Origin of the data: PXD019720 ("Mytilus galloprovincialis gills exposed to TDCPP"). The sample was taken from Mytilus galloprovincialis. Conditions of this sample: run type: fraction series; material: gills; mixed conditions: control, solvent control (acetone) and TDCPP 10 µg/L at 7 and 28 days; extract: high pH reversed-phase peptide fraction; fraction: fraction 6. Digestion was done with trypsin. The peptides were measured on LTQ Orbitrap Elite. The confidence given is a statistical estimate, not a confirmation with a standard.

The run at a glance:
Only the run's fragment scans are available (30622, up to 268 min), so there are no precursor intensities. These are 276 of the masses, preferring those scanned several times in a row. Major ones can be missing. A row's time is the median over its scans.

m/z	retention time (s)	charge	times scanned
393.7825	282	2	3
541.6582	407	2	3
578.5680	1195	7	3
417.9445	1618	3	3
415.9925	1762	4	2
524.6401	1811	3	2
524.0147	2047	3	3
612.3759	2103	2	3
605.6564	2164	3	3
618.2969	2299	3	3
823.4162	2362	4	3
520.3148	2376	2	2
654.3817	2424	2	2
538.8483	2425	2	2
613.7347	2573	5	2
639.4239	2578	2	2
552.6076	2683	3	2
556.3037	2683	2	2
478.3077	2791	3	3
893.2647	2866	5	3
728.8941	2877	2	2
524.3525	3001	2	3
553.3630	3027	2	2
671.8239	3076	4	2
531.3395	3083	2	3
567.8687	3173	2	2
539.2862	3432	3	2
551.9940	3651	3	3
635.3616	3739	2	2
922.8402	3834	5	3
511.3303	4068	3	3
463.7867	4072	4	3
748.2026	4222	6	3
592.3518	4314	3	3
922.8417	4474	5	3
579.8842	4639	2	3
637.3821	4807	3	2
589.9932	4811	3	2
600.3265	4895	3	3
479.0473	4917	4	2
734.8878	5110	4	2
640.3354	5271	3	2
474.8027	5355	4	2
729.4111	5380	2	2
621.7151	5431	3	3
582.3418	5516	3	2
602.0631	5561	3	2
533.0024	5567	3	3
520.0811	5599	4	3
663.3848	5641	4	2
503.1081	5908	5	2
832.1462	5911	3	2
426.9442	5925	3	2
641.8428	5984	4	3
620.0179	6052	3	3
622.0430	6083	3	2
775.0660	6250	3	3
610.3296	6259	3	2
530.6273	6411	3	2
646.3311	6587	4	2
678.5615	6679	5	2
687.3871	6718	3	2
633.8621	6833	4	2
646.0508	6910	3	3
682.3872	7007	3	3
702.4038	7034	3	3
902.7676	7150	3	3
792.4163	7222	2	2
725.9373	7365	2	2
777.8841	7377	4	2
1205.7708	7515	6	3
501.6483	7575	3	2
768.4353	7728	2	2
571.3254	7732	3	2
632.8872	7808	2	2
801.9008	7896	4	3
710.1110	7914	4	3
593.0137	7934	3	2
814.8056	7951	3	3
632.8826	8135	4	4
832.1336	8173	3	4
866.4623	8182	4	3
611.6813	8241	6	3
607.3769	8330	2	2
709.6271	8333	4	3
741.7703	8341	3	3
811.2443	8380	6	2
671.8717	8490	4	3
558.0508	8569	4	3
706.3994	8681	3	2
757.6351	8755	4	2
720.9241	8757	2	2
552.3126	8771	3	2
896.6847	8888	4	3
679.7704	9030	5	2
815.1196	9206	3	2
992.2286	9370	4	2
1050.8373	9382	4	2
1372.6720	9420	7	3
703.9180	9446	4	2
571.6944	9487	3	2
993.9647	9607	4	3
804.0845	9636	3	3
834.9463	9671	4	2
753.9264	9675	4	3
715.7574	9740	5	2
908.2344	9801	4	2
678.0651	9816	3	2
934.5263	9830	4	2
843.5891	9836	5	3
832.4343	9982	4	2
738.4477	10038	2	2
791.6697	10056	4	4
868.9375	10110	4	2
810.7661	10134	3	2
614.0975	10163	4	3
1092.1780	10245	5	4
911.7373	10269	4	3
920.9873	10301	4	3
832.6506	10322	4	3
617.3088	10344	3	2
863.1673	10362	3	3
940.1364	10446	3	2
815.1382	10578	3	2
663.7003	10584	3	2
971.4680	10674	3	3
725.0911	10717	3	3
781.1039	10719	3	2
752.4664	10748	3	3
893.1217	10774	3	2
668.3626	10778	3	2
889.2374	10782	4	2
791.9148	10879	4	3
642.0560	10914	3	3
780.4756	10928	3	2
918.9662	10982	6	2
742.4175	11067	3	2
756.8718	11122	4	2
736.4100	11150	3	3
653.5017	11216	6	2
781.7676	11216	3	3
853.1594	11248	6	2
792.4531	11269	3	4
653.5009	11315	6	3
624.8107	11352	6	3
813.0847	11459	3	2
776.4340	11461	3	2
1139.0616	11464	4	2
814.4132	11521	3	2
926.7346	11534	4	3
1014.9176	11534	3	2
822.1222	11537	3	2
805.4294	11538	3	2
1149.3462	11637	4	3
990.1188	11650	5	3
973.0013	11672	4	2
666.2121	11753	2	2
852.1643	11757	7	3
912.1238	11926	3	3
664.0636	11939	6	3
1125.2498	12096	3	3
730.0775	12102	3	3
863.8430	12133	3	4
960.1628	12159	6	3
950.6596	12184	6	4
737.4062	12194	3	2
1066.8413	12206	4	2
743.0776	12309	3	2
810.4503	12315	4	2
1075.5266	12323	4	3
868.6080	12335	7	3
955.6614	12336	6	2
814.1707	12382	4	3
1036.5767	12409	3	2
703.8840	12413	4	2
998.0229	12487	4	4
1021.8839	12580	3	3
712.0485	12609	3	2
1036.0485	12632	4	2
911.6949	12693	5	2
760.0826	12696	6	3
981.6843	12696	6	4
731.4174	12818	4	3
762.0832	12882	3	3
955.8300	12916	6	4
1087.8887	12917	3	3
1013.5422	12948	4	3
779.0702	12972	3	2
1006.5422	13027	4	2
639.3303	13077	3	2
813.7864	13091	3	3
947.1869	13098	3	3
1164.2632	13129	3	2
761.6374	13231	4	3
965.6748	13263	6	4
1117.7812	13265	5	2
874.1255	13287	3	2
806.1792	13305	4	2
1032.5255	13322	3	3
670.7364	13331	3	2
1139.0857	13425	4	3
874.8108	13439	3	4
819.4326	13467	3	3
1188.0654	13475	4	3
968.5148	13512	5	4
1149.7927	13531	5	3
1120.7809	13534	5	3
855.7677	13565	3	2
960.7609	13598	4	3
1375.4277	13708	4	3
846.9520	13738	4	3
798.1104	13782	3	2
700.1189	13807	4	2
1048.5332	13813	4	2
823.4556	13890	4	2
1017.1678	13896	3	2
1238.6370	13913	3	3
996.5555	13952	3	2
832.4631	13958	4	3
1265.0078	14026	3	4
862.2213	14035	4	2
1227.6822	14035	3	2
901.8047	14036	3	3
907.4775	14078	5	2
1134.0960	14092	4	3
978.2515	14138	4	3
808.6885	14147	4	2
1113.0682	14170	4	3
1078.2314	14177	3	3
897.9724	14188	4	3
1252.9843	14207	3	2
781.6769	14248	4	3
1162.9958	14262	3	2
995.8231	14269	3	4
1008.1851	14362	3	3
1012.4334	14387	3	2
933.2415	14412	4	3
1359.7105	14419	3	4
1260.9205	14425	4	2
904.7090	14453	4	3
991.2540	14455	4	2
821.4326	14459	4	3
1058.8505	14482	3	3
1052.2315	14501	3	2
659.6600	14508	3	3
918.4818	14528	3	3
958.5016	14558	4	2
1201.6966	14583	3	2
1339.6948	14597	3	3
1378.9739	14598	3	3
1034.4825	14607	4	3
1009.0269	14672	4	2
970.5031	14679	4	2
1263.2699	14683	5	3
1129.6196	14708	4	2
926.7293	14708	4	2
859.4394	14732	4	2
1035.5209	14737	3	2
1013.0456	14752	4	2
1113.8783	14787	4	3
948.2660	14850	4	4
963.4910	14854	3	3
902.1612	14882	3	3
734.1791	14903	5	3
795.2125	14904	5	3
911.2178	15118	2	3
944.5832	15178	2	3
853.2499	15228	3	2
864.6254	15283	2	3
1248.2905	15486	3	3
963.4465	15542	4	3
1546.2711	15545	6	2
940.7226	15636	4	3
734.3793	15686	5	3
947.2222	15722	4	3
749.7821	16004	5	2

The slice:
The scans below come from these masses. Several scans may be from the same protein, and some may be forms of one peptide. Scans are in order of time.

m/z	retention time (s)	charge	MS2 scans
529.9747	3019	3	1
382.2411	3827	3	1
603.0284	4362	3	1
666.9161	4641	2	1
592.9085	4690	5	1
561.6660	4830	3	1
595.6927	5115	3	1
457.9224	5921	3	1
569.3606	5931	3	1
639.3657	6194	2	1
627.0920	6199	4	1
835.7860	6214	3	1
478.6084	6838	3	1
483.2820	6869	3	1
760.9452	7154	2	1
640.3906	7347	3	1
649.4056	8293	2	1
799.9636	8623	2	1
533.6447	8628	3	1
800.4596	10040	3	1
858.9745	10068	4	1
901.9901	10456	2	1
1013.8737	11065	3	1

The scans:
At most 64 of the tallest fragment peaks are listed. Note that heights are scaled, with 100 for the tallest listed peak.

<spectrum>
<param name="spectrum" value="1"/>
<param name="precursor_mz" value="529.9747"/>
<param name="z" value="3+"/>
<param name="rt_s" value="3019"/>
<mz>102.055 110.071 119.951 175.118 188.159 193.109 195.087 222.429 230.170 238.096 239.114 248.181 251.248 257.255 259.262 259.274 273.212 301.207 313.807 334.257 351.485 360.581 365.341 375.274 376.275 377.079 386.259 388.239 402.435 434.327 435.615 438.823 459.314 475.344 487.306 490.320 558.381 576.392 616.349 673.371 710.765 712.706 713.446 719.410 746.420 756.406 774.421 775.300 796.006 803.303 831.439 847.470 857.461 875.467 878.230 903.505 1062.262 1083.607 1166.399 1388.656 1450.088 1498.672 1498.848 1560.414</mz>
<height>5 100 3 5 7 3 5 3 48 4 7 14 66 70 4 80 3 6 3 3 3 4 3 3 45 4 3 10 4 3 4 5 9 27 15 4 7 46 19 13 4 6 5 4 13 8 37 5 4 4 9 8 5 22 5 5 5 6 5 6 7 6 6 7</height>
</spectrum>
Possible peptides:
#1 (+229.16)-ASVEGTTHTVK(+229.16), probability 99%
Protein: Plastin-3 (MGAL_10B016256, A0A8B6C763)
Ion assignments:
| m/z | ion |
|---|---|
| 376.275 | y1 |
| 475.344 | y2 |
| 576.392 | y3 |
| 713.446 | y4 |
| 301.207 | b1 |
| 388.239 | b2 |
| 487.306 | b3 |
| 616.349 | b4 |
| 673.371 | b5 |
| 774.421 | b6 |
| 875.467 | b7 |
| 558.381 | y3-H2O |
| 1083.607 | y8-H2O |
| 756.406 | b6-H2O |
| 857.461 | b7-H2O |
| 273.212 | a1 |
| 459.314 | a3 |
| 746.420 | a6 |
| 847.470 | a7 |
| 239.114 | int(TH) |
| 102.055 | immonium E |
| 110.071 | immonium H |
| 230.170 | cleaved tag |

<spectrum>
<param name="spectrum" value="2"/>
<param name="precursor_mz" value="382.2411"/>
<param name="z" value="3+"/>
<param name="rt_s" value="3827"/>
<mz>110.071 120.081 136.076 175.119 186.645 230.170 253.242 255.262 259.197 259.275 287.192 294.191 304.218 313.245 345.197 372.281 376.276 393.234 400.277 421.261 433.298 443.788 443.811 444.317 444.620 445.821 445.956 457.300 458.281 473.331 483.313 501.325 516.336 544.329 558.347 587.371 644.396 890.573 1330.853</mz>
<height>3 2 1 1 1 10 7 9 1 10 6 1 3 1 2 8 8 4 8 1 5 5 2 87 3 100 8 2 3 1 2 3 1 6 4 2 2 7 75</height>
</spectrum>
Possible peptides:
#1 (+229.16)-LTGGNPK(+229.16), probability 85%
Protein: Cysteine sulfinic acid decarboxylase (MGAL_10B028584, A0A8B6FAM4)
Ion assignments:
| m/z | ion |
|---|---|
| 376.276 | y1 |
| 473.331 | y2 |
| 587.371 | y3 |
| 294.191 | y3++ |
| 644.396 | y4 |
| 501.325 | b3 |
| 558.347 | b4 |
| 483.313 | b3-H2O |
| 230.170 | cleaved tag |

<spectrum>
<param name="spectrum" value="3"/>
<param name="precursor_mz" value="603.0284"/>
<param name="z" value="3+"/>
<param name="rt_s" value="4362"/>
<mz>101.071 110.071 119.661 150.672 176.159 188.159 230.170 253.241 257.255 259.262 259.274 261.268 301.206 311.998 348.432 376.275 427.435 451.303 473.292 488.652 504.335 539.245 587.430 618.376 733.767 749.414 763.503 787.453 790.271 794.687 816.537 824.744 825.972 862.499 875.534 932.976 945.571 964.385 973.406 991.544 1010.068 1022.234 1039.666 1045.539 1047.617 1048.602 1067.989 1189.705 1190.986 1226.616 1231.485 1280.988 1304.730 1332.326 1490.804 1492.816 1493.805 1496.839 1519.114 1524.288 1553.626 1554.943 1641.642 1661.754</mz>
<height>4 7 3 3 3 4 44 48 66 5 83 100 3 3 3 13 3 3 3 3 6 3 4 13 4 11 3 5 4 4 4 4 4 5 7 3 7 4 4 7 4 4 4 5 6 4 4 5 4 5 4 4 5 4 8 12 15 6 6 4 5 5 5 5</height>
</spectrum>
Possible peptides:
#1 (+229.16)-K(+229.16)TQELMNQK(+229.16), probability 90%
Protein: TLDc domain-containing protein (MGAL_10B090142, A0A8B6D4H3)
Ion assignments:
| m/z | ion |
|---|---|
| 376.275 | y1 |
| 504.335 | y2 |
| 618.376 | y3 |
| 749.414 | y4 |
| 862.499 | y5 |
| 991.544 | y6 |
| 587.430 | b1 |
| 816.537 | b3 |
| 945.571 | b4 |
| 473.292 | b4++ |
| 1189.705 | b6 |
| 101.071 | immonium Q |
| 230.170 | cleaved tag |

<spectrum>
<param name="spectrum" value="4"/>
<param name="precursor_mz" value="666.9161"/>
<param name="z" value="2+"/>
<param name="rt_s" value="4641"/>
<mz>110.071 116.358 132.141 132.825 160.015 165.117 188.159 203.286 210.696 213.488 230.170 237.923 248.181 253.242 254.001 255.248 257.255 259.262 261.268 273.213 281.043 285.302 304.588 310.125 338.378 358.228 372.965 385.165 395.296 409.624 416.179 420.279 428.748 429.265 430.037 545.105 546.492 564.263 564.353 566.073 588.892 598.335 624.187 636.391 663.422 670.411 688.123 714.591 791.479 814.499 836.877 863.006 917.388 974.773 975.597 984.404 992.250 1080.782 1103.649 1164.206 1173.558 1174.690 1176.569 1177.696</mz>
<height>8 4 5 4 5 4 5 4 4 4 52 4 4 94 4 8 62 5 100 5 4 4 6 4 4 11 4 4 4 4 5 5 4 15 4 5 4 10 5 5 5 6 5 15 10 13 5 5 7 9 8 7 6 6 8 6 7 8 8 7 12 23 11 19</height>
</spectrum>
Possible peptides:
#1 (+229.16)-QALQVTK(+229.16)S, probability 90%
Protein: Prefoldin subunit 3 (MGAL_10B048039, A0A8B6GC26)
Ion assignments:
| m/z | ion |
|---|---|
| 564.353 | y3 |
| 663.422 | y4 |
| 791.479 | y5 |
| 975.597 | y7 |
| 358.228 | b1 |
| 429.265 | b2 |
| 670.411 | b4 |
| 230.170 | cleaved tag |

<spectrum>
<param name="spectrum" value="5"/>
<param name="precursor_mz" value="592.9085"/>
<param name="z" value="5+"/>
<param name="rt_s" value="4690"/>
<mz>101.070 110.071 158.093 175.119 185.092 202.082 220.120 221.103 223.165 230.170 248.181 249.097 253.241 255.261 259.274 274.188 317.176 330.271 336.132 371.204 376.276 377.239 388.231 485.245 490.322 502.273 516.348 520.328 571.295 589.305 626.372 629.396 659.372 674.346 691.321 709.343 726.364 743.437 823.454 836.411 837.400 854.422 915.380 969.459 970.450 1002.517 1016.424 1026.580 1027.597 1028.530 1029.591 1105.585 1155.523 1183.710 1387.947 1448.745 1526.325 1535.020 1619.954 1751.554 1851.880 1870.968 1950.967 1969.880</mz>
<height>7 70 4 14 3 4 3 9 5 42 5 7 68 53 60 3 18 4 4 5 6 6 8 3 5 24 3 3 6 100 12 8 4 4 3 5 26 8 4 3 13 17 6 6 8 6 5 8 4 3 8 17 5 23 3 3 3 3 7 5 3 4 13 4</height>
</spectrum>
Possible peptides:
#1 (+229.16)-FLRNETDNQTK(+229.16)WDQHSNNVR, probability 99%
Protein: Tektin (MGAL_10B039022, A0A8B6CY60)
Ion assignments:
| m/z | ion |
|---|---|
| 175.119 | y1 |
| 274.188 | y2 |
| 388.231 | y3 |
| 502.273 | y4 |
| 589.305 | y5 |
| 726.364 | y6 |
| 854.422 | y7 |
| 1155.523 | y9 |
| 377.239 | b1 |
| 490.322 | b2 |
| 1105.585 | b7 |
| 674.346 | b9++ |
| 1448.745 | b10 |
| 158.093 | y1-NH3 |
| 371.204 | y3-NH3 |
| 485.245 | y4-NH3 |
| 571.295 | y5-H2O |
| 709.343 | y6-NH3 |
| 836.411 | y7-H2O |
| 837.400 | y7-NH3 |
| 629.396 | b3-NH3 |
| 743.437 | b4-NH3 |
| 202.082 | int(SN) |
| 659.372 | int(K(+229.16)WD) |
| 101.070 | immonium Q |
| 110.071 | immonium H |
| 230.170 | cleaved tag |

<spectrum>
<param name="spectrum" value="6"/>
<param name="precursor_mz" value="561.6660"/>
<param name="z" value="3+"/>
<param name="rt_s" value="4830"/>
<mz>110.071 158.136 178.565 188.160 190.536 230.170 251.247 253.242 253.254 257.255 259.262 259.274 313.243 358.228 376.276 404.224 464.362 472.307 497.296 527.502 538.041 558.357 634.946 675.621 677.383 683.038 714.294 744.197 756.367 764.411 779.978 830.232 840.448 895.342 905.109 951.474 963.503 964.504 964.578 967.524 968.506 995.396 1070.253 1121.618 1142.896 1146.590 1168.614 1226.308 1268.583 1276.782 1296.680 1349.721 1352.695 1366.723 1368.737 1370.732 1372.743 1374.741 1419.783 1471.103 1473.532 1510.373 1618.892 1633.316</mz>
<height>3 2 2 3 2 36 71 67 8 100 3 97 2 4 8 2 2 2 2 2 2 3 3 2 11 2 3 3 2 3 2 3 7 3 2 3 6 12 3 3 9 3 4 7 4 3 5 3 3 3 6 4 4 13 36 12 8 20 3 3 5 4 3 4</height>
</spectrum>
Possible peptides:
#1 (+229.16)-QK(+229.16)QYDWK(+229.16), probability 90%
Protein: Actin-modulator (MGAL_10B002664, A0A8B6D0L8)
Ion assignments:
| m/z | ion |
|---|---|
| 376.276 | y1 |
| 677.383 | y3 |
| 840.448 | y4 |
| 968.506 | y5 |
| 358.228 | b1 |
| 951.474 | y5-NH3 |
| 230.170 | cleaved tag |

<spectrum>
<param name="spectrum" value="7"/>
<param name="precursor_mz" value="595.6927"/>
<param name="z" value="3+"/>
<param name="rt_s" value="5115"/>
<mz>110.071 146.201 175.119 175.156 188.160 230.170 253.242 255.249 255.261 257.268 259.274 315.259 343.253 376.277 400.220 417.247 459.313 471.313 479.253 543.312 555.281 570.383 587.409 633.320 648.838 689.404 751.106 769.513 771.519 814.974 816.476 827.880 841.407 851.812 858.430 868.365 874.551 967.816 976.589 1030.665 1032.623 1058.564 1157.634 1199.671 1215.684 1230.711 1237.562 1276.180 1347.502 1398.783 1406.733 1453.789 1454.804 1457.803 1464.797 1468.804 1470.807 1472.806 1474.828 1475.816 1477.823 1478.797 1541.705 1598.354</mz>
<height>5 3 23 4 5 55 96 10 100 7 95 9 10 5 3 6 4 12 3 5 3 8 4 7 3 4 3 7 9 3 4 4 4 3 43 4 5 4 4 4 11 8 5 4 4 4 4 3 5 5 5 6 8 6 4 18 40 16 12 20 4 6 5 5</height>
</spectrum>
Possible peptides:
#1 (+229.16)-LQVK(+229.16)PQSELER, probability 99%
Protein: Tektin (MGAL_10B039022, A0A8B6CY60)
Ion assignments:
| m/z | ion |
|---|---|
| 175.119 | y1 |
| 417.247 | y3 |
| 633.320 | y5 |
| 858.430 | y7 |
| 1215.684 | y8 |
| 343.253 | b1 |
| 471.313 | b2 |
| 570.383 | b3 |
| 400.220 | y3-NH3 |
| 841.407 | y7-NH3 |
| 315.259 | a1 |
| 230.170 | cleaved tag |

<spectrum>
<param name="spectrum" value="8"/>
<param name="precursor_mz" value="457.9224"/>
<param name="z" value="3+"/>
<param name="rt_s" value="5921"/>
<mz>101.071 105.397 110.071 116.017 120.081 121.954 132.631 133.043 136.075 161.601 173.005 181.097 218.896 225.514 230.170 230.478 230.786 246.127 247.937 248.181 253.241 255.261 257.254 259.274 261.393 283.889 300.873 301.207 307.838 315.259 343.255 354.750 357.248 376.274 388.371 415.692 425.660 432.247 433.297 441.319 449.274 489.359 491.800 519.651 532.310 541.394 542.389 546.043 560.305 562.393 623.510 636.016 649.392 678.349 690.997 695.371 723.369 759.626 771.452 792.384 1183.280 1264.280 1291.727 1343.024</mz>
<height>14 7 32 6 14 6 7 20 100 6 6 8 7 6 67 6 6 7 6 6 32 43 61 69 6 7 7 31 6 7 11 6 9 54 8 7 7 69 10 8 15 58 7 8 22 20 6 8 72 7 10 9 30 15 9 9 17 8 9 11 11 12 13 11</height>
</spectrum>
Possible peptides:
#1 (+229.16)-AMQYC(+57.02)IK(+229.16), probability 99%
Protein: Actin-modulator (MGAL_10B002664, A0A8B6D0L8)
Ion assignments:
| m/z | ion |
|---|---|
| 376.274 | y1 |
| 489.359 | y2 |
| 649.392 | y3 |
| 301.207 | b1 |
| 432.247 | b2 |
| 560.305 | b3 |
| 723.369 | b4 |
| 532.310 | a3 |
| 695.371 | a4 |
| 101.071 | immonium Q |
| 133.043 | immonium C(cam) |
| 136.075 | immonium Y |
| 230.170 | cleaved tag |

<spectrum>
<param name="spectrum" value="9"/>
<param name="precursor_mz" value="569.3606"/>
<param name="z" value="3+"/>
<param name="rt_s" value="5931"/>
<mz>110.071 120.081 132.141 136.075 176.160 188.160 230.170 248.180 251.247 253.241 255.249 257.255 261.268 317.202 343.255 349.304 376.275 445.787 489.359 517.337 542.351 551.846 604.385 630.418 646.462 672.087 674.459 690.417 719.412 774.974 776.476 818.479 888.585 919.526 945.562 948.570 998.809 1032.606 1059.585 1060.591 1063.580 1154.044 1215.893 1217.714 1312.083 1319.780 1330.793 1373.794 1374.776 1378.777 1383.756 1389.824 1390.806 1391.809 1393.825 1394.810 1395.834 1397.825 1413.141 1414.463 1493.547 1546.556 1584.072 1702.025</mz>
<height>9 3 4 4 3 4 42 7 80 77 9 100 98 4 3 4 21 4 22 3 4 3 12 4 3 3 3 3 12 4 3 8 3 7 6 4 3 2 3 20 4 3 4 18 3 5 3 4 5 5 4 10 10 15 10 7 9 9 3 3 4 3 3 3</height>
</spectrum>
Possible peptides:
#1 (+229.16)-SK(+229.16)LTVDDIK(+229.16), probability 99%
Protein: Glucose-6-phosphate 1-dehydrogenase (MGAL_10B052569, A0A8B6F4F8)
Ion assignments:
| m/z | ion |
|---|---|
| 376.275 | y1 |
| 489.359 | y2 |
| 604.385 | y3 |
| 719.412 | y4 |
| 818.479 | y5 |
| 919.526 | y6 |
| 1032.606 | y7 |
| 317.202 | b1 |
| 674.459 | b2 |
| 888.585 | b4 |
| 551.846 | b6++ |
| 1217.714 | b7 |
| 1330.793 | b8 |
| 646.462 | a2 |
| 230.170 | cleaved tag |

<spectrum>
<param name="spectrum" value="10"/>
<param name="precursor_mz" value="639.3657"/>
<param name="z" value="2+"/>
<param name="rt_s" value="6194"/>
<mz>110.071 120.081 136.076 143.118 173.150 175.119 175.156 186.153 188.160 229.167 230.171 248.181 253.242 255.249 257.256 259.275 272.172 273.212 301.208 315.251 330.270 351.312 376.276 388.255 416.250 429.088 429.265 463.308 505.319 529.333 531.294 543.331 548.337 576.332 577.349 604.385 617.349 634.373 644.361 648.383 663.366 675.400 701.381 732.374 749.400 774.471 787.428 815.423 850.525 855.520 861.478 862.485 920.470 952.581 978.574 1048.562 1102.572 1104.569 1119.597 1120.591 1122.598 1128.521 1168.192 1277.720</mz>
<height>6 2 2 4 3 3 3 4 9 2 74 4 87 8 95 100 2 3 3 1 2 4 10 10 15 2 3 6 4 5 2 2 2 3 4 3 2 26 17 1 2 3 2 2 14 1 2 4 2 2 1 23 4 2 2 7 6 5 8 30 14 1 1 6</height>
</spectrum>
Possible peptides:
#1 (+229.16)-WLDGNSK(+229.16), probability 99%
Protein: EH domain-containing protein 1 (MGAL_10B058689, A0A8B6F5B6)
Ion assignments:
| m/z | ion |
|---|---|
| 376.276 | y1 |
| 463.308 | y2 |
| 577.349 | y3 |
| 634.373 | y4 |
| 749.400 | y5 |
| 862.485 | y6 |
| 416.250 | b1 |
| 529.333 | b2 |
| 644.361 | b3 |
| 701.381 | b4 |
| 815.423 | b5 |
| 617.349 | y4-NH3 |
| 732.374 | y5-NH3 |
| 388.255 | a1 |
| 787.428 | a5 |
| 1277.720 | p |
| 230.171 | cleaved tag |
Apparently also in the isolation window: (+229.16)-AQFVVEK(+229.16) (2+), giving b2 429.265, y2 505.319, b3 576.332, y3 604.385, b4 675.400, b5 774.471, y5 850.525

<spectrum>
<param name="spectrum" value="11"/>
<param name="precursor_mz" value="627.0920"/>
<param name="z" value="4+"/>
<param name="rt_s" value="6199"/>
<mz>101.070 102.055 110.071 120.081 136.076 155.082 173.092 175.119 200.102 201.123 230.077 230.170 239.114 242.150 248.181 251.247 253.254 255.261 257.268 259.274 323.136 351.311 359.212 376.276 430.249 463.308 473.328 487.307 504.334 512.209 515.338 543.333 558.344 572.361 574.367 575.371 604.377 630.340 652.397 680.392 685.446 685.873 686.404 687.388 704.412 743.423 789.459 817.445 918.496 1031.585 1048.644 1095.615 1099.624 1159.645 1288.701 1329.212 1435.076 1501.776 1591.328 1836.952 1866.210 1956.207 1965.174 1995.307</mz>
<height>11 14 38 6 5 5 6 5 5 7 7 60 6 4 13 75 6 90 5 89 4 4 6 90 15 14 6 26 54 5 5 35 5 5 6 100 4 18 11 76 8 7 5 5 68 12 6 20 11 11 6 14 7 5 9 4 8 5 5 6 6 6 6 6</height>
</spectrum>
Possible peptides:
#1 (+229.16)-EAIHHTLQQTANDLEAQK(+229.16), probability 99%
Protein: Tektin (MGAL_10B039022, A0A8B6CY60)
Ion assignments:
| m/z | ion |
|---|---|
| 376.276 | y1 |
| 504.334 | y2 |
| 575.371 | y3 |
| 704.412 | y4 |
| 359.212 | b1 |
| 430.249 | b2 |
| 543.333 | b3 |
| 680.392 | b4 |
| 817.445 | b5 |
| 918.496 | b6 |
| 1031.585 | b7 |
| 1159.645 | b8 |
| 487.307 | y2-NH3 |
| 558.344 | y3-NH3 |
| 686.404 | y4-H2O |
| 687.388 | y4-NH3 |
| 685.873 | b10-H2O++ |
| 515.338 | a3 |
| 652.397 | a4 |
| 789.459 | a5 |
| 155.082 | int(TA-H2O) |
| 173.092 | int(TA) |
| 200.102 | int(AQ) |
| 230.077 | int(ND) |
| 239.114 | int(HT) |
| 242.150 | int(LQ) |
| 101.070 | immonium Q |
| 102.055 | immonium E |
| 110.071 | immonium H |
| 230.170 | cleaved tag |

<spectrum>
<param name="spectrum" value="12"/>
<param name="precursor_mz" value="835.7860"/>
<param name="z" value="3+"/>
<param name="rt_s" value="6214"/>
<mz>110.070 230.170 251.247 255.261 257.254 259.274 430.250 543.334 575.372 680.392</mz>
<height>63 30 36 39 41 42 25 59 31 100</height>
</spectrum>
The same neutral mass as scan 11, in a different charge state and at about the same time. Shared peaks include scan 11's b2, b3, b4 and y3.
Possible peptides:
#1 (+229.16)-EAIHHTLQQTANDLEAQK(+229.16), probability 60%
Protein: Tektin (MGAL_10B039022, A0A8B6CY60), if the peptide is right
Ion assignments:
| m/z | ion |
|---|---|
| 575.372 | y3 |
| 430.250 | b2 |
| 543.334 | b3 |
| 680.392 | b4 |
| 110.070 | immonium H |
| 230.170 | cleaved tag |

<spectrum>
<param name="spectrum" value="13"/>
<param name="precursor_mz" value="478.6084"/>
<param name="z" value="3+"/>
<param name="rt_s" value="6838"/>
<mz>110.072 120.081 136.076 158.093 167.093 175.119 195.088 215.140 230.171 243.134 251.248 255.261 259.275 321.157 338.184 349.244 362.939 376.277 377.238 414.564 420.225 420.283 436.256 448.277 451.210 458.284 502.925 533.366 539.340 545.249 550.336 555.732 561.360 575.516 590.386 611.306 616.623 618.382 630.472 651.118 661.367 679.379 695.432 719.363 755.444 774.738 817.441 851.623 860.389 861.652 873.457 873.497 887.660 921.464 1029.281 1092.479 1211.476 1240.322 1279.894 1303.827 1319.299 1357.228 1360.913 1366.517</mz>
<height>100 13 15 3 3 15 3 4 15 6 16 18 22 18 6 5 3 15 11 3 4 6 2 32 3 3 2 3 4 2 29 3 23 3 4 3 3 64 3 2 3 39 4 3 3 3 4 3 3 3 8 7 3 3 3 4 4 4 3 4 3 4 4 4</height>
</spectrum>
Possible peptides:
#1 (+229.16)-FALGHELVYR, probability 99%
Protein: X-ray radiation resistance-associated protein (MGAL_10B044374, A0A8B6DJH0)
Ion assignments:
| m/z | ion |
|---|---|
| 175.119 | y1 |
| 338.184 | y2 |
| 550.336 | y4 |
| 679.379 | y5 |
| 873.457 | y7 |
| 377.238 | b1 |
| 448.277 | b2 |
| 561.360 | b3 |
| 618.382 | b4 |
| 755.444 | b5 |
| 158.093 | y1-NH3 |
| 321.157 | y2-NH3 |
| 420.225 | y3-NH3 |
| 661.367 | y5-H2O |
| 349.244 | a1 |
| 420.283 | a2 |
| 533.366 | a3 |
| 590.386 | a4 |
| 167.093 | int(GH-CO) |
| 195.088 | int(GH) |
| 215.140 | int(EL-CO) |
| 243.134 | int(EL) |
| 110.072 | immonium H |
| 120.081 | immonium F |
| 136.076 | immonium Y |
| 230.171 | cleaved tag |

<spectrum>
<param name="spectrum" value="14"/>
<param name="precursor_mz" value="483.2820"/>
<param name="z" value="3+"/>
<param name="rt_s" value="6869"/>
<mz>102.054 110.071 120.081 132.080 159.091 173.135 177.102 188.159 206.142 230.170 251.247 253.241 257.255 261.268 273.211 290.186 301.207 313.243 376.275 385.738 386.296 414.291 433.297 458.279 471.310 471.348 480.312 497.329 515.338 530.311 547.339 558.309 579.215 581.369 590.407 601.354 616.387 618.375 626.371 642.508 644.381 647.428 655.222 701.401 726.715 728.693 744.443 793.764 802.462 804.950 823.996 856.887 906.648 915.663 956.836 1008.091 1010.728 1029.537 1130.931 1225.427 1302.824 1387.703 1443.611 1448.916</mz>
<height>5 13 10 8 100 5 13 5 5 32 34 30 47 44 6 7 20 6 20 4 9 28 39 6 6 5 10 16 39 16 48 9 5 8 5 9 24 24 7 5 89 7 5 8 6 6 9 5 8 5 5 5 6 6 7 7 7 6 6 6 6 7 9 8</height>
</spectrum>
Possible peptides:
#1 (+229.16)-AITEWANGK(+229.16), probability 99%
Protein: Plastin-3 (MGAL_10B016256, A0A8B6C763)
Ion assignments:
| m/z | ion |
|---|---|
| 376.275 | y1 |
| 433.297 | y2 |
| 547.339 | y3 |
| 618.375 | y4 |
| 301.207 | b1 |
| 414.291 | b2 |
| 515.338 | b3 |
| 644.381 | b4 |
| 530.311 | y3-NH3 |
| 601.354 | y4-NH3 |
| 497.329 | b3-H2O |
| 626.371 | b4-H2O |
| 273.211 | a1 |
| 386.296 | a2 |
| 616.387 | a4 |
| 102.054 | immonium E |
| 159.091 | immonium W |
| 230.170 | cleaved tag |

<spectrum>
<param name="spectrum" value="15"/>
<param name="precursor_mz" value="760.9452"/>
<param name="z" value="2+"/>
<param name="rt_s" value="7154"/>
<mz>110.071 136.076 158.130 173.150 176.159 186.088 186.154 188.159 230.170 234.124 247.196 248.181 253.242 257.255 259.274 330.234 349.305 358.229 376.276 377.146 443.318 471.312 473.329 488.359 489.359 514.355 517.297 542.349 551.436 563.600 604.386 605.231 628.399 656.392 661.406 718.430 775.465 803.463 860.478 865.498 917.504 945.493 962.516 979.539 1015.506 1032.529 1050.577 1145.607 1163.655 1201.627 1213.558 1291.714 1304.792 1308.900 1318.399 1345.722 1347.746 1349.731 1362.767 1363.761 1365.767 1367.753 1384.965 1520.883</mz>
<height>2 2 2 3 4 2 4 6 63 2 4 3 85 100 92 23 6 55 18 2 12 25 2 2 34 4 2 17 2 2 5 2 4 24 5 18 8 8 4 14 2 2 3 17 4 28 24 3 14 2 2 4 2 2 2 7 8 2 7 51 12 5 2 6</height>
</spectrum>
Possible peptides:
#1 (+229.16)-QIANFGGDIK(+229.16), probability 99%
Protein: Plastin-3 (MGAL_10B016256, A0A8B6C763)
Ion assignments:
| m/z | ion |
|---|---|
| 376.276 | y1 |
| 489.359 | y2 |
| 604.386 | y3 |
| 661.406 | y4 |
| 718.430 | y5 |
| 865.498 | y6 |
| 979.539 | y7 |
| 1050.577 | y8 |
| 1163.655 | y9 |
| 358.229 | b1 |
| 471.312 | b2 |
| 542.349 | b3 |
| 656.392 | b4 |
| 803.463 | b5 |
| 860.478 | b6 |
| 917.504 | b7 |
| 1032.529 | b8 |
| 1145.607 | b9 |
| 962.516 | y7-NH3 |
| 1015.506 | b8-NH3 |
| 330.234 | a1 |
| 443.318 | a2 |
| 514.355 | a3 |
| 628.399 | a4 |
| 775.465 | a5 |
| 1520.883 | p |
| 186.088 | int(AN) |
| 377.146 | int(FGGD) |
| 230.170 | cleaved tag |

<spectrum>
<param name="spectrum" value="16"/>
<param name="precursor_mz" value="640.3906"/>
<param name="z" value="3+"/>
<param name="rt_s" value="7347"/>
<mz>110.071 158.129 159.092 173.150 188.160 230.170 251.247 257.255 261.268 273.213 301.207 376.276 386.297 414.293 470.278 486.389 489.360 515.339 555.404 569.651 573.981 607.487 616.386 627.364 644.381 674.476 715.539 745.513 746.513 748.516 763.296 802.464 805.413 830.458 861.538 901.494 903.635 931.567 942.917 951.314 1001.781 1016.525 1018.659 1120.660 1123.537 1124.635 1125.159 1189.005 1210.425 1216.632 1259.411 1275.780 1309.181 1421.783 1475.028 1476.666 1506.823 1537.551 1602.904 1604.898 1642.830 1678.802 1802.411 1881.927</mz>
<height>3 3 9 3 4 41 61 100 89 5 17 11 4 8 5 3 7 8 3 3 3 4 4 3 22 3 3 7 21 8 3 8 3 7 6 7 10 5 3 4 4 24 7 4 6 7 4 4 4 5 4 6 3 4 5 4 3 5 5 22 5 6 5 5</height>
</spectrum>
Against scan 14, the neutral mass is about 471.33 Da heavier. Shared peaks include scan 14's b1, b2, b3, b4 and y1. Moved by the same mass: that scan's y3 to 1018.659 (y5 here).
Possible peptides:
#1 (+229.16)-AITEWAN(+0.98)GK(+229.16)LK(+229.16), probability 99%
Protein: Plastin-3 (MGAL_10B016256, A0A8B6C763)
Ion assignments:
| m/z | ion |
|---|---|
| 376.276 | y1 |
| 489.360 | y2 |
| 903.635 | y4 |
| 1018.659 | y5 |
| 1275.780 | y7 |
| 301.207 | b1 |
| 414.293 | b2 |
| 515.339 | b3 |
| 644.381 | b4 |
| 830.458 | b5 |
| 901.494 | b6 |
| 1016.525 | b7 |
| 273.213 | a1 |
| 386.297 | a2 |
| 616.386 | a4 |
| 802.464 | a5 |
| 159.092 | immonium W |
| 230.170 | cleaved tag |

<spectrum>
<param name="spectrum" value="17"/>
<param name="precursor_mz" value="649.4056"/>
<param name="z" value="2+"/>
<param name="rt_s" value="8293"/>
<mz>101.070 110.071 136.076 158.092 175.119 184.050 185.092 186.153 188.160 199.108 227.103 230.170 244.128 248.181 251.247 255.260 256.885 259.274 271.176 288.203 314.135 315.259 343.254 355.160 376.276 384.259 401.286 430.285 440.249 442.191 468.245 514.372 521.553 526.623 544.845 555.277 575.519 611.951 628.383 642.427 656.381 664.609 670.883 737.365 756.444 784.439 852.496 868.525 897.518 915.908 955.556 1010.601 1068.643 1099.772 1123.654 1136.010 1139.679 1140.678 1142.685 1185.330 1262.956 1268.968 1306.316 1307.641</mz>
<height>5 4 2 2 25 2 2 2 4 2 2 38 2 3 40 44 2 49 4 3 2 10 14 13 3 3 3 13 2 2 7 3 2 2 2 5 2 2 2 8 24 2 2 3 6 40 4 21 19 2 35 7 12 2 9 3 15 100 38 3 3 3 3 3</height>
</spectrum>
Possible peptides:
#1 (+229.16)-LSPEQILIR, probability 99%
Protein: Plastin-3 (MGAL_10B016256, A0A8B6C763)
Ion assignments:
| m/z | ion |
|---|---|
| 175.119 | y1 |
| 288.203 | y2 |
| 401.286 | y3 |
| 514.372 | y4 |
| 642.427 | y5 |
| 868.525 | y7 |
| 955.556 | y8 |
| 343.254 | b1 |
| 430.285 | b2 |
| 656.381 | b4 |
| 784.439 | b5 |
| 897.518 | b6 |
| 1010.601 | b7 |
| 158.092 | y1-NH3 |
| 271.176 | y2-NH3 |
| 384.259 | y3-NH3 |
| 315.259 | a1 |
| 628.383 | a4 |
| 756.444 | a5 |
| 314.135 | int(SPE) |
| 355.160 | int(PEQ) |
| 442.191 | int(SPEQ) |
| 468.245 | int(PEQI) |
| 101.070 | immonium Q |
| 230.170 | cleaved tag |

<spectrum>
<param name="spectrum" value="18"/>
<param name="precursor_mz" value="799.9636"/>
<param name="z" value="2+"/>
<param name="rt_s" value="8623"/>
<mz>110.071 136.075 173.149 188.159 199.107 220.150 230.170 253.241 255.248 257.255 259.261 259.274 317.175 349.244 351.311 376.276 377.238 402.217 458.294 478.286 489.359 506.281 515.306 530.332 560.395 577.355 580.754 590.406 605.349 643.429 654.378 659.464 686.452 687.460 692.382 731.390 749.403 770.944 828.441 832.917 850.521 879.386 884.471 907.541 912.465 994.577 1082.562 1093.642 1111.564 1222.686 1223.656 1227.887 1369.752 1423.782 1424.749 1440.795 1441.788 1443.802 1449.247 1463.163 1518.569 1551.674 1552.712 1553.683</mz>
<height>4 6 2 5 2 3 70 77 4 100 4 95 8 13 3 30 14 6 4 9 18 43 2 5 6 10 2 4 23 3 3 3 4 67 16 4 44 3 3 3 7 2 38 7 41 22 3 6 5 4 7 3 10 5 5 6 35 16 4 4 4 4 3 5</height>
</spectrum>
Possible peptides:
#1 (+229.16)-FEVSGYPTLK(+229.16), probability 99%
Protein: Protein disulfide-isomerase (MGAL_10B042352, A0A8B6BL85)
Ion assignments:
| m/z | ion |
|---|---|
| 376.276 | y1 |
| 489.359 | y2 |
| 590.406 | y3 |
| 687.460 | y4 |
| 850.521 | y5 |
| 907.541 | y6 |
| 994.577 | y7 |
| 1093.642 | y8 |
| 1222.686 | y9 |
| 377.238 | b1 |
| 506.281 | b2 |
| 605.349 | b3 |
| 692.382 | b4 |
| 749.403 | b5 |
| 912.465 | b6 |
| 1223.656 | b9 |
| 731.390 | b5-H2O |
| 349.244 | a1 |
| 478.286 | a2 |
| 577.355 | a3 |
| 884.471 | a6 |
| 199.107 | int(PT) |
| 136.075 | immonium Y |
| 230.170 | cleaved tag |

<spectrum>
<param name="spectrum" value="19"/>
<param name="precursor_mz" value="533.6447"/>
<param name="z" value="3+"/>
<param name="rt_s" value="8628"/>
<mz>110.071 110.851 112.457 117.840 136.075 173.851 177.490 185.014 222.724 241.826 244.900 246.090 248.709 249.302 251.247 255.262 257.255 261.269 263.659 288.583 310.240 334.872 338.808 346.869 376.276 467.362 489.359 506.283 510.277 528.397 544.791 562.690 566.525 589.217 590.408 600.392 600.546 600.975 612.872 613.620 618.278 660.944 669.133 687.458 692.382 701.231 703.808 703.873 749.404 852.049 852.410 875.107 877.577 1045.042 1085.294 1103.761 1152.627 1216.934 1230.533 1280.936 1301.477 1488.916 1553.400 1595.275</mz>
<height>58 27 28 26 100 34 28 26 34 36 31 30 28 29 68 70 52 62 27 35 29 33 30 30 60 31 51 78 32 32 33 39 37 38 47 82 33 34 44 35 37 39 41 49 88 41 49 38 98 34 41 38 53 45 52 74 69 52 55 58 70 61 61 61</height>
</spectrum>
Same neutral mass as scan 18, in a different charge state and at about the same time. The peaks in common include scan 18's b2, b4, b5, y1, y2, y3 and y4.
Possible peptides:
#1 (+229.16)-FEVSGYPTLK(+229.16), probability 99%
Protein: Protein disulfide-isomerase (MGAL_10B042352, A0A8B6BL85)
Ion assignments:
| m/z | ion |
|---|---|
| 376.276 | y1 |
| 489.359 | y2 |
| 590.408 | y3 |
| 687.458 | y4 |
| 506.283 | b2 |
| 692.382 | b4 |
| 749.404 | b5 |
| 136.075 | immonium Y |

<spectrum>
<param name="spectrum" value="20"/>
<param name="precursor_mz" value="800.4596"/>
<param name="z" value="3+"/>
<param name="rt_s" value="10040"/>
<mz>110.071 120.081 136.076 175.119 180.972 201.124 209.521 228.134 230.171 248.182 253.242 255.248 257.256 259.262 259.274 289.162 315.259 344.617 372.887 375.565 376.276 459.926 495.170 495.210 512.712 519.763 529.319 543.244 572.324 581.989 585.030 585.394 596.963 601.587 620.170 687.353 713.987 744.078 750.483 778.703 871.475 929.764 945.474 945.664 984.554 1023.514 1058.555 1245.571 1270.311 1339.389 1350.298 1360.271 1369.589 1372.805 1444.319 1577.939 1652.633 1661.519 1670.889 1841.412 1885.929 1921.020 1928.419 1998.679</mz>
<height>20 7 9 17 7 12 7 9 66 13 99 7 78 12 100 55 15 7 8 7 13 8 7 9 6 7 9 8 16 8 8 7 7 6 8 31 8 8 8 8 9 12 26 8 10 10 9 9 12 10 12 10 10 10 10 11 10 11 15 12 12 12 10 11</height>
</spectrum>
Possible peptides:
#1 (+229.16)-INDDLALK(+229.16)INSLNLDNR, probability 99%
Protein: Tektin (MGAL_10B039022, A0A8B6CY60)
Ion assignments:
| m/z | ion |
|---|---|
| 175.119 | y1 |
| 289.162 | y2 |
| 945.474 | y8 |
| 1058.555 | y9 |
| 572.324 | b3 |
| 687.353 | b4 |
| 871.475 | b6 |
| 984.554 | b7 |
| 315.259 | a1 |
| 230.171 | cleaved tag |

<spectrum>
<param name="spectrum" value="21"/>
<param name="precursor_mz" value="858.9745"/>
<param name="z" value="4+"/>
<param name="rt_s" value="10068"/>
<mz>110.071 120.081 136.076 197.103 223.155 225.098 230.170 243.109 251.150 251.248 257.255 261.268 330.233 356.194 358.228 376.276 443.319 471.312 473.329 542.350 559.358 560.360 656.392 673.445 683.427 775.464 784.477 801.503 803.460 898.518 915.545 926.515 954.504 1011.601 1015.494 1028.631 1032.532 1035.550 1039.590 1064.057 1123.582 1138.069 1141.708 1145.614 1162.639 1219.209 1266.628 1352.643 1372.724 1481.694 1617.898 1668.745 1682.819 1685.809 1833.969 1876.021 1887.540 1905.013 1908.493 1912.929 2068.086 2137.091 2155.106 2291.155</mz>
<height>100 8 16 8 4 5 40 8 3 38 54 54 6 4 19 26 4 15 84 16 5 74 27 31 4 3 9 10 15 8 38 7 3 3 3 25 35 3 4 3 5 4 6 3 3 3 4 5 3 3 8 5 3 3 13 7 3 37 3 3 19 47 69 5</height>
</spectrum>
Relative to scan 15, this peptide measures about 1911.99 Da heavier. Recurring here: that scan's b1, b2, b3, b4, b5, b8, b9 and y1.
Possible peptides:
#1 (+229.16)-QIANFGGDIK(+229.16)DSEAYSHLLNQISPK(+229.16), probability 99%
Protein: Plastin-3 (MGAL_10B016256, A0A8B6C763)
Ion assignments:
| m/z | ion |
|---|---|
| 376.276 | y1 |
| 473.329 | y2 |
| 560.360 | y3 |
| 673.445 | y4 |
| 801.503 | y5 |
| 915.545 | y6 |
| 1028.631 | y7 |
| 1141.708 | y8 |
| 358.228 | b1 |
| 471.312 | b2 |
| 542.350 | b3 |
| 656.392 | b4 |
| 803.460 | b5 |
| 1032.532 | b8 |
| 1145.614 | b9 |
| 1617.898 | b11 |
| 1833.969 | b13 |
| 1905.013 | b14 |
| 2068.086 | b15 |
| 2155.106 | b16 |
| 784.477 | y5-NH3 |
| 898.518 | y6-NH3 |
| 1011.601 | y7-NH3 |
| 2137.091 | b16-H2O |
| 1138.069 | b17-NH3++ |
| 330.233 | a1 |
| 443.319 | a2 |
| 775.464 | a5 |
| 197.103 | int(SH-CO) |
| 223.155 | int(HL-CO) |
| 225.098 | int(SH) |
| 243.109 | int(NQ) |
| 251.150 | int(HL) |
| 356.194 | int(LNQ) |
| 110.071 | immonium H |
| 120.081 | immonium F |
| 136.076 | immonium Y |
| 230.170 | cleaved tag |

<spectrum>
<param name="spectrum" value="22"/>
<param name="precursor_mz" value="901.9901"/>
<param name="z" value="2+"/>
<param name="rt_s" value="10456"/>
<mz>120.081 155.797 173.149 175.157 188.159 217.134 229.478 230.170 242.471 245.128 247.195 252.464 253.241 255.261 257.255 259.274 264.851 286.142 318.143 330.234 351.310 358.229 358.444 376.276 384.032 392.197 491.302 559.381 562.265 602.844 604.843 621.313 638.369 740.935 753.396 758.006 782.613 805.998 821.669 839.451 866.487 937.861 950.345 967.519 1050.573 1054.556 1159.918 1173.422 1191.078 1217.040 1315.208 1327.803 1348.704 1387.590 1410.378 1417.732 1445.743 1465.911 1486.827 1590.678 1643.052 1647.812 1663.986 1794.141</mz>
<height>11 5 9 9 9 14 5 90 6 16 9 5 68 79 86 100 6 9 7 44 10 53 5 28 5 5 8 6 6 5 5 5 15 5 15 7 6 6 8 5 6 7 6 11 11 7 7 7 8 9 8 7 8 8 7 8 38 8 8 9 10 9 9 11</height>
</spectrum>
Possible peptides:
#1 (+229.16)-QPFFSTIDFDK(+229.16), probability 99%
Protein: Ribosomal protein S6 kinase (MGAL_10B027742, A0A8B6C8G8)
Ion assignments:
| m/z | ion |
|---|---|
| 376.276 | y1 |
| 491.302 | y2 |
| 638.369 | y3 |
| 753.396 | y4 |
| 866.487 | y5 |
| 967.519 | y6 |
| 1054.556 | y7 |
| 1348.704 | y9 |
| 1445.743 | y10 |
| 358.229 | b1 |
| 1050.573 | b7 |
| 330.234 | a1 |
| 392.197 | int(PFF) |
| 120.081 | immonium F |
| 230.170 | cleaved tag |

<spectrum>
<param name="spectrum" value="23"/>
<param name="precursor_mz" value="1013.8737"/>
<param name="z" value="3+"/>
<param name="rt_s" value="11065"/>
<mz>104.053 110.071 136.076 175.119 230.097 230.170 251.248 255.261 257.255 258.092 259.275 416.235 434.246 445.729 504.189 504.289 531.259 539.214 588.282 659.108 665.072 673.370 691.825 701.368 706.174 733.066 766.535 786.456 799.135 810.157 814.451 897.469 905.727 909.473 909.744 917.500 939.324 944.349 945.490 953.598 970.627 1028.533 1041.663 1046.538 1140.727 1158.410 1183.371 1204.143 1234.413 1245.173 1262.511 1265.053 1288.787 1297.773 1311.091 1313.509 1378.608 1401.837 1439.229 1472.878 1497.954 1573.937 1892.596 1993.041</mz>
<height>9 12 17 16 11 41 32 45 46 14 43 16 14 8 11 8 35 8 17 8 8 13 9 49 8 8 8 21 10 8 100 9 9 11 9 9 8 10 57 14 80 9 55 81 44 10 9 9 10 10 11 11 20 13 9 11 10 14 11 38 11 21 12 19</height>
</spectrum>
Possible peptides:
#1 (+229.16)-ADN(+0.98)GLLMTPC(+57.02)YTANFVAPEVLK(+229.16)R, probability 99%
Protein: Ribosomal protein S6 kinase (MGAL_10B027742, A0A8B6C8G8)
Ion assignments:
| m/z | ion |
|---|---|
| 175.119 | y1 |
| 970.627 | y6 |
| 1041.663 | y7 |
| 1140.727 | y8 |
| 1401.837 | y10 |
| 1472.878 | y11 |
| 1573.937 | y12 |
| 416.235 | b2 |
| 531.259 | b3 |
| 588.282 | b4 |
| 701.368 | b5 |
| 814.451 | b6 |
| 945.490 | b7 |
| 1046.538 | b8 |
| 953.598 | y6-NH3 |
| 1028.533 | b8-H2O |
| 673.370 | a5 |
| 786.456 | a6 |
| 917.500 | a7 |
| 230.097 | int(PC(+57.02)-CO) |
| 258.092 | int(PC(+57.02)) |
| 104.053 | immonium M |
| 136.076 | immonium Y |
| 230.170 | cleaved tag |

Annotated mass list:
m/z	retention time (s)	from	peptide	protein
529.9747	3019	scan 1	(+229.16)-ASVEGTTHTVK(+229.16)	Plastin-3 (A0A8B6C763)
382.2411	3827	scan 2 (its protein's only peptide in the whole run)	(+229.16)-LTGGNPK(+229.16)	Cysteine sulfinic acid decarboxylase (A0A8B6FAM4) (rests on one peptide)
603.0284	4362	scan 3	(+229.16)-K(+229.16)TQELMNQK(+229.16)	TLDc domain-containing protein (A0A8B6D4H3)
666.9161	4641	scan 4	(+229.16)-QALQVTK(+229.16)S	Prefoldin subunit 3 (A0A8B6GC26)
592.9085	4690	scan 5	(+229.16)-FLRNETDNQTK(+229.16)WDQHSNNVR	Tektin (A0A8B6CY60)
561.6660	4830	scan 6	(+229.16)-QK(+229.16)QYDWK(+229.16)	Actin-modulator (A0A8B6D0L8)
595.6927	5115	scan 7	(+229.16)-LQVK(+229.16)PQSELER	Tektin (A0A8B6CY60)
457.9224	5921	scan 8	(+229.16)-AMQYC(+57.02)IK(+229.16)	Actin-modulator (A0A8B6D0L8)
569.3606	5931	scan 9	(+229.16)-SK(+229.16)LTVDDIK(+229.16)	Glucose-6-phosphate 1-dehydrogenase (A0A8B6F4F8)
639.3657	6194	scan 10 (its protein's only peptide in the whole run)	(+229.16)-WLDGNSK(+229.16)	EH domain-containing protein 1 (A0A8B6F5B6) (rests on one peptide)
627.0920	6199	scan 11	(+229.16)-EAIHHTLQQTANDLEAQK(+229.16)	Tektin (A0A8B6CY60)
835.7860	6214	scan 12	(+229.16)-EAIHHTLQQTANDLEAQK(+229.16) (uncertain)	Tektin (A0A8B6CY60), if the peptide is right
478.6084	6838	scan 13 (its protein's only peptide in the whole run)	(+229.16)-FALGHELVYR	X-ray radiation resistance-associated protein (A0A8B6DJH0) (rests on one peptide)
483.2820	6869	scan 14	(+229.16)-AITEWANGK(+229.16)	Plastin-3 (A0A8B6C763)
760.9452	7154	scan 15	(+229.16)-QIANFGGDIK(+229.16)	Plastin-3 (A0A8B6C763)
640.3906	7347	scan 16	(+229.16)-AITEWAN(+0.98)GK(+229.16)LK(+229.16)	Plastin-3 (A0A8B6C763)
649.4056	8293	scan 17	(+229.16)-LSPEQILIR	Plastin-3 (A0A8B6C763)
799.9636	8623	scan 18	(+229.16)-FEVSGYPTLK(+229.16)	Protein disulfide-isomerase (A0A8B6BL85)
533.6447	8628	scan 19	(+229.16)-FEVSGYPTLK(+229.16)	Protein disulfide-isomerase (A0A8B6BL85)
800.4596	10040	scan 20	(+229.16)-INDDLALK(+229.16)INSLNLDNR	Tektin (A0A8B6CY60)
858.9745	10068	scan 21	(+229.16)-QIANFGGDIK(+229.16)DSEAYSHLLNQISPK(+229.16)	Plastin-3 (A0A8B6C763)
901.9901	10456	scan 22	(+229.16)-QPFFSTIDFDK(+229.16)	Ribosomal protein S6 kinase (A0A8B6C8G8)
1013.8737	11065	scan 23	(+229.16)-ADN(+0.98)GLLMTPC(+57.02)YTANFVAPEVLK(+229.16)R	Ribosomal protein S6 kinase (A0A8B6C8G8)

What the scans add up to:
- Scans 1, 14, 15, 16, 17 and 21: 6 peptides of Plastin-3 (MGAL_10B016256, A0A8B6C763). These scans cover residues 109-119, 265-273, 287-311 and 512-522 of its 623 residues.
- Scans 5, 7, 11 and 20: 4 peptides of Tektin (MGAL_10B039022, A0A8B6CY60). These scans cover residues 43-62, 240-257, 372-388 and 396-406 of its 422 residues. Scan 12 may belong here too.
- Scans 6 and 8: 2 peptides of Actin-modulator (MGAL_10B002664, A0A8B6D0L8). These scans cover residues 7-13 and 220-226 of its 367 residues.
- Scans 22 and 23: 2 peptides of Ribosomal protein S6 kinase (MGAL_10B027742, A0A8B6C8G8). These scans cover residues 315-325 and 563-585 of its 732 residues.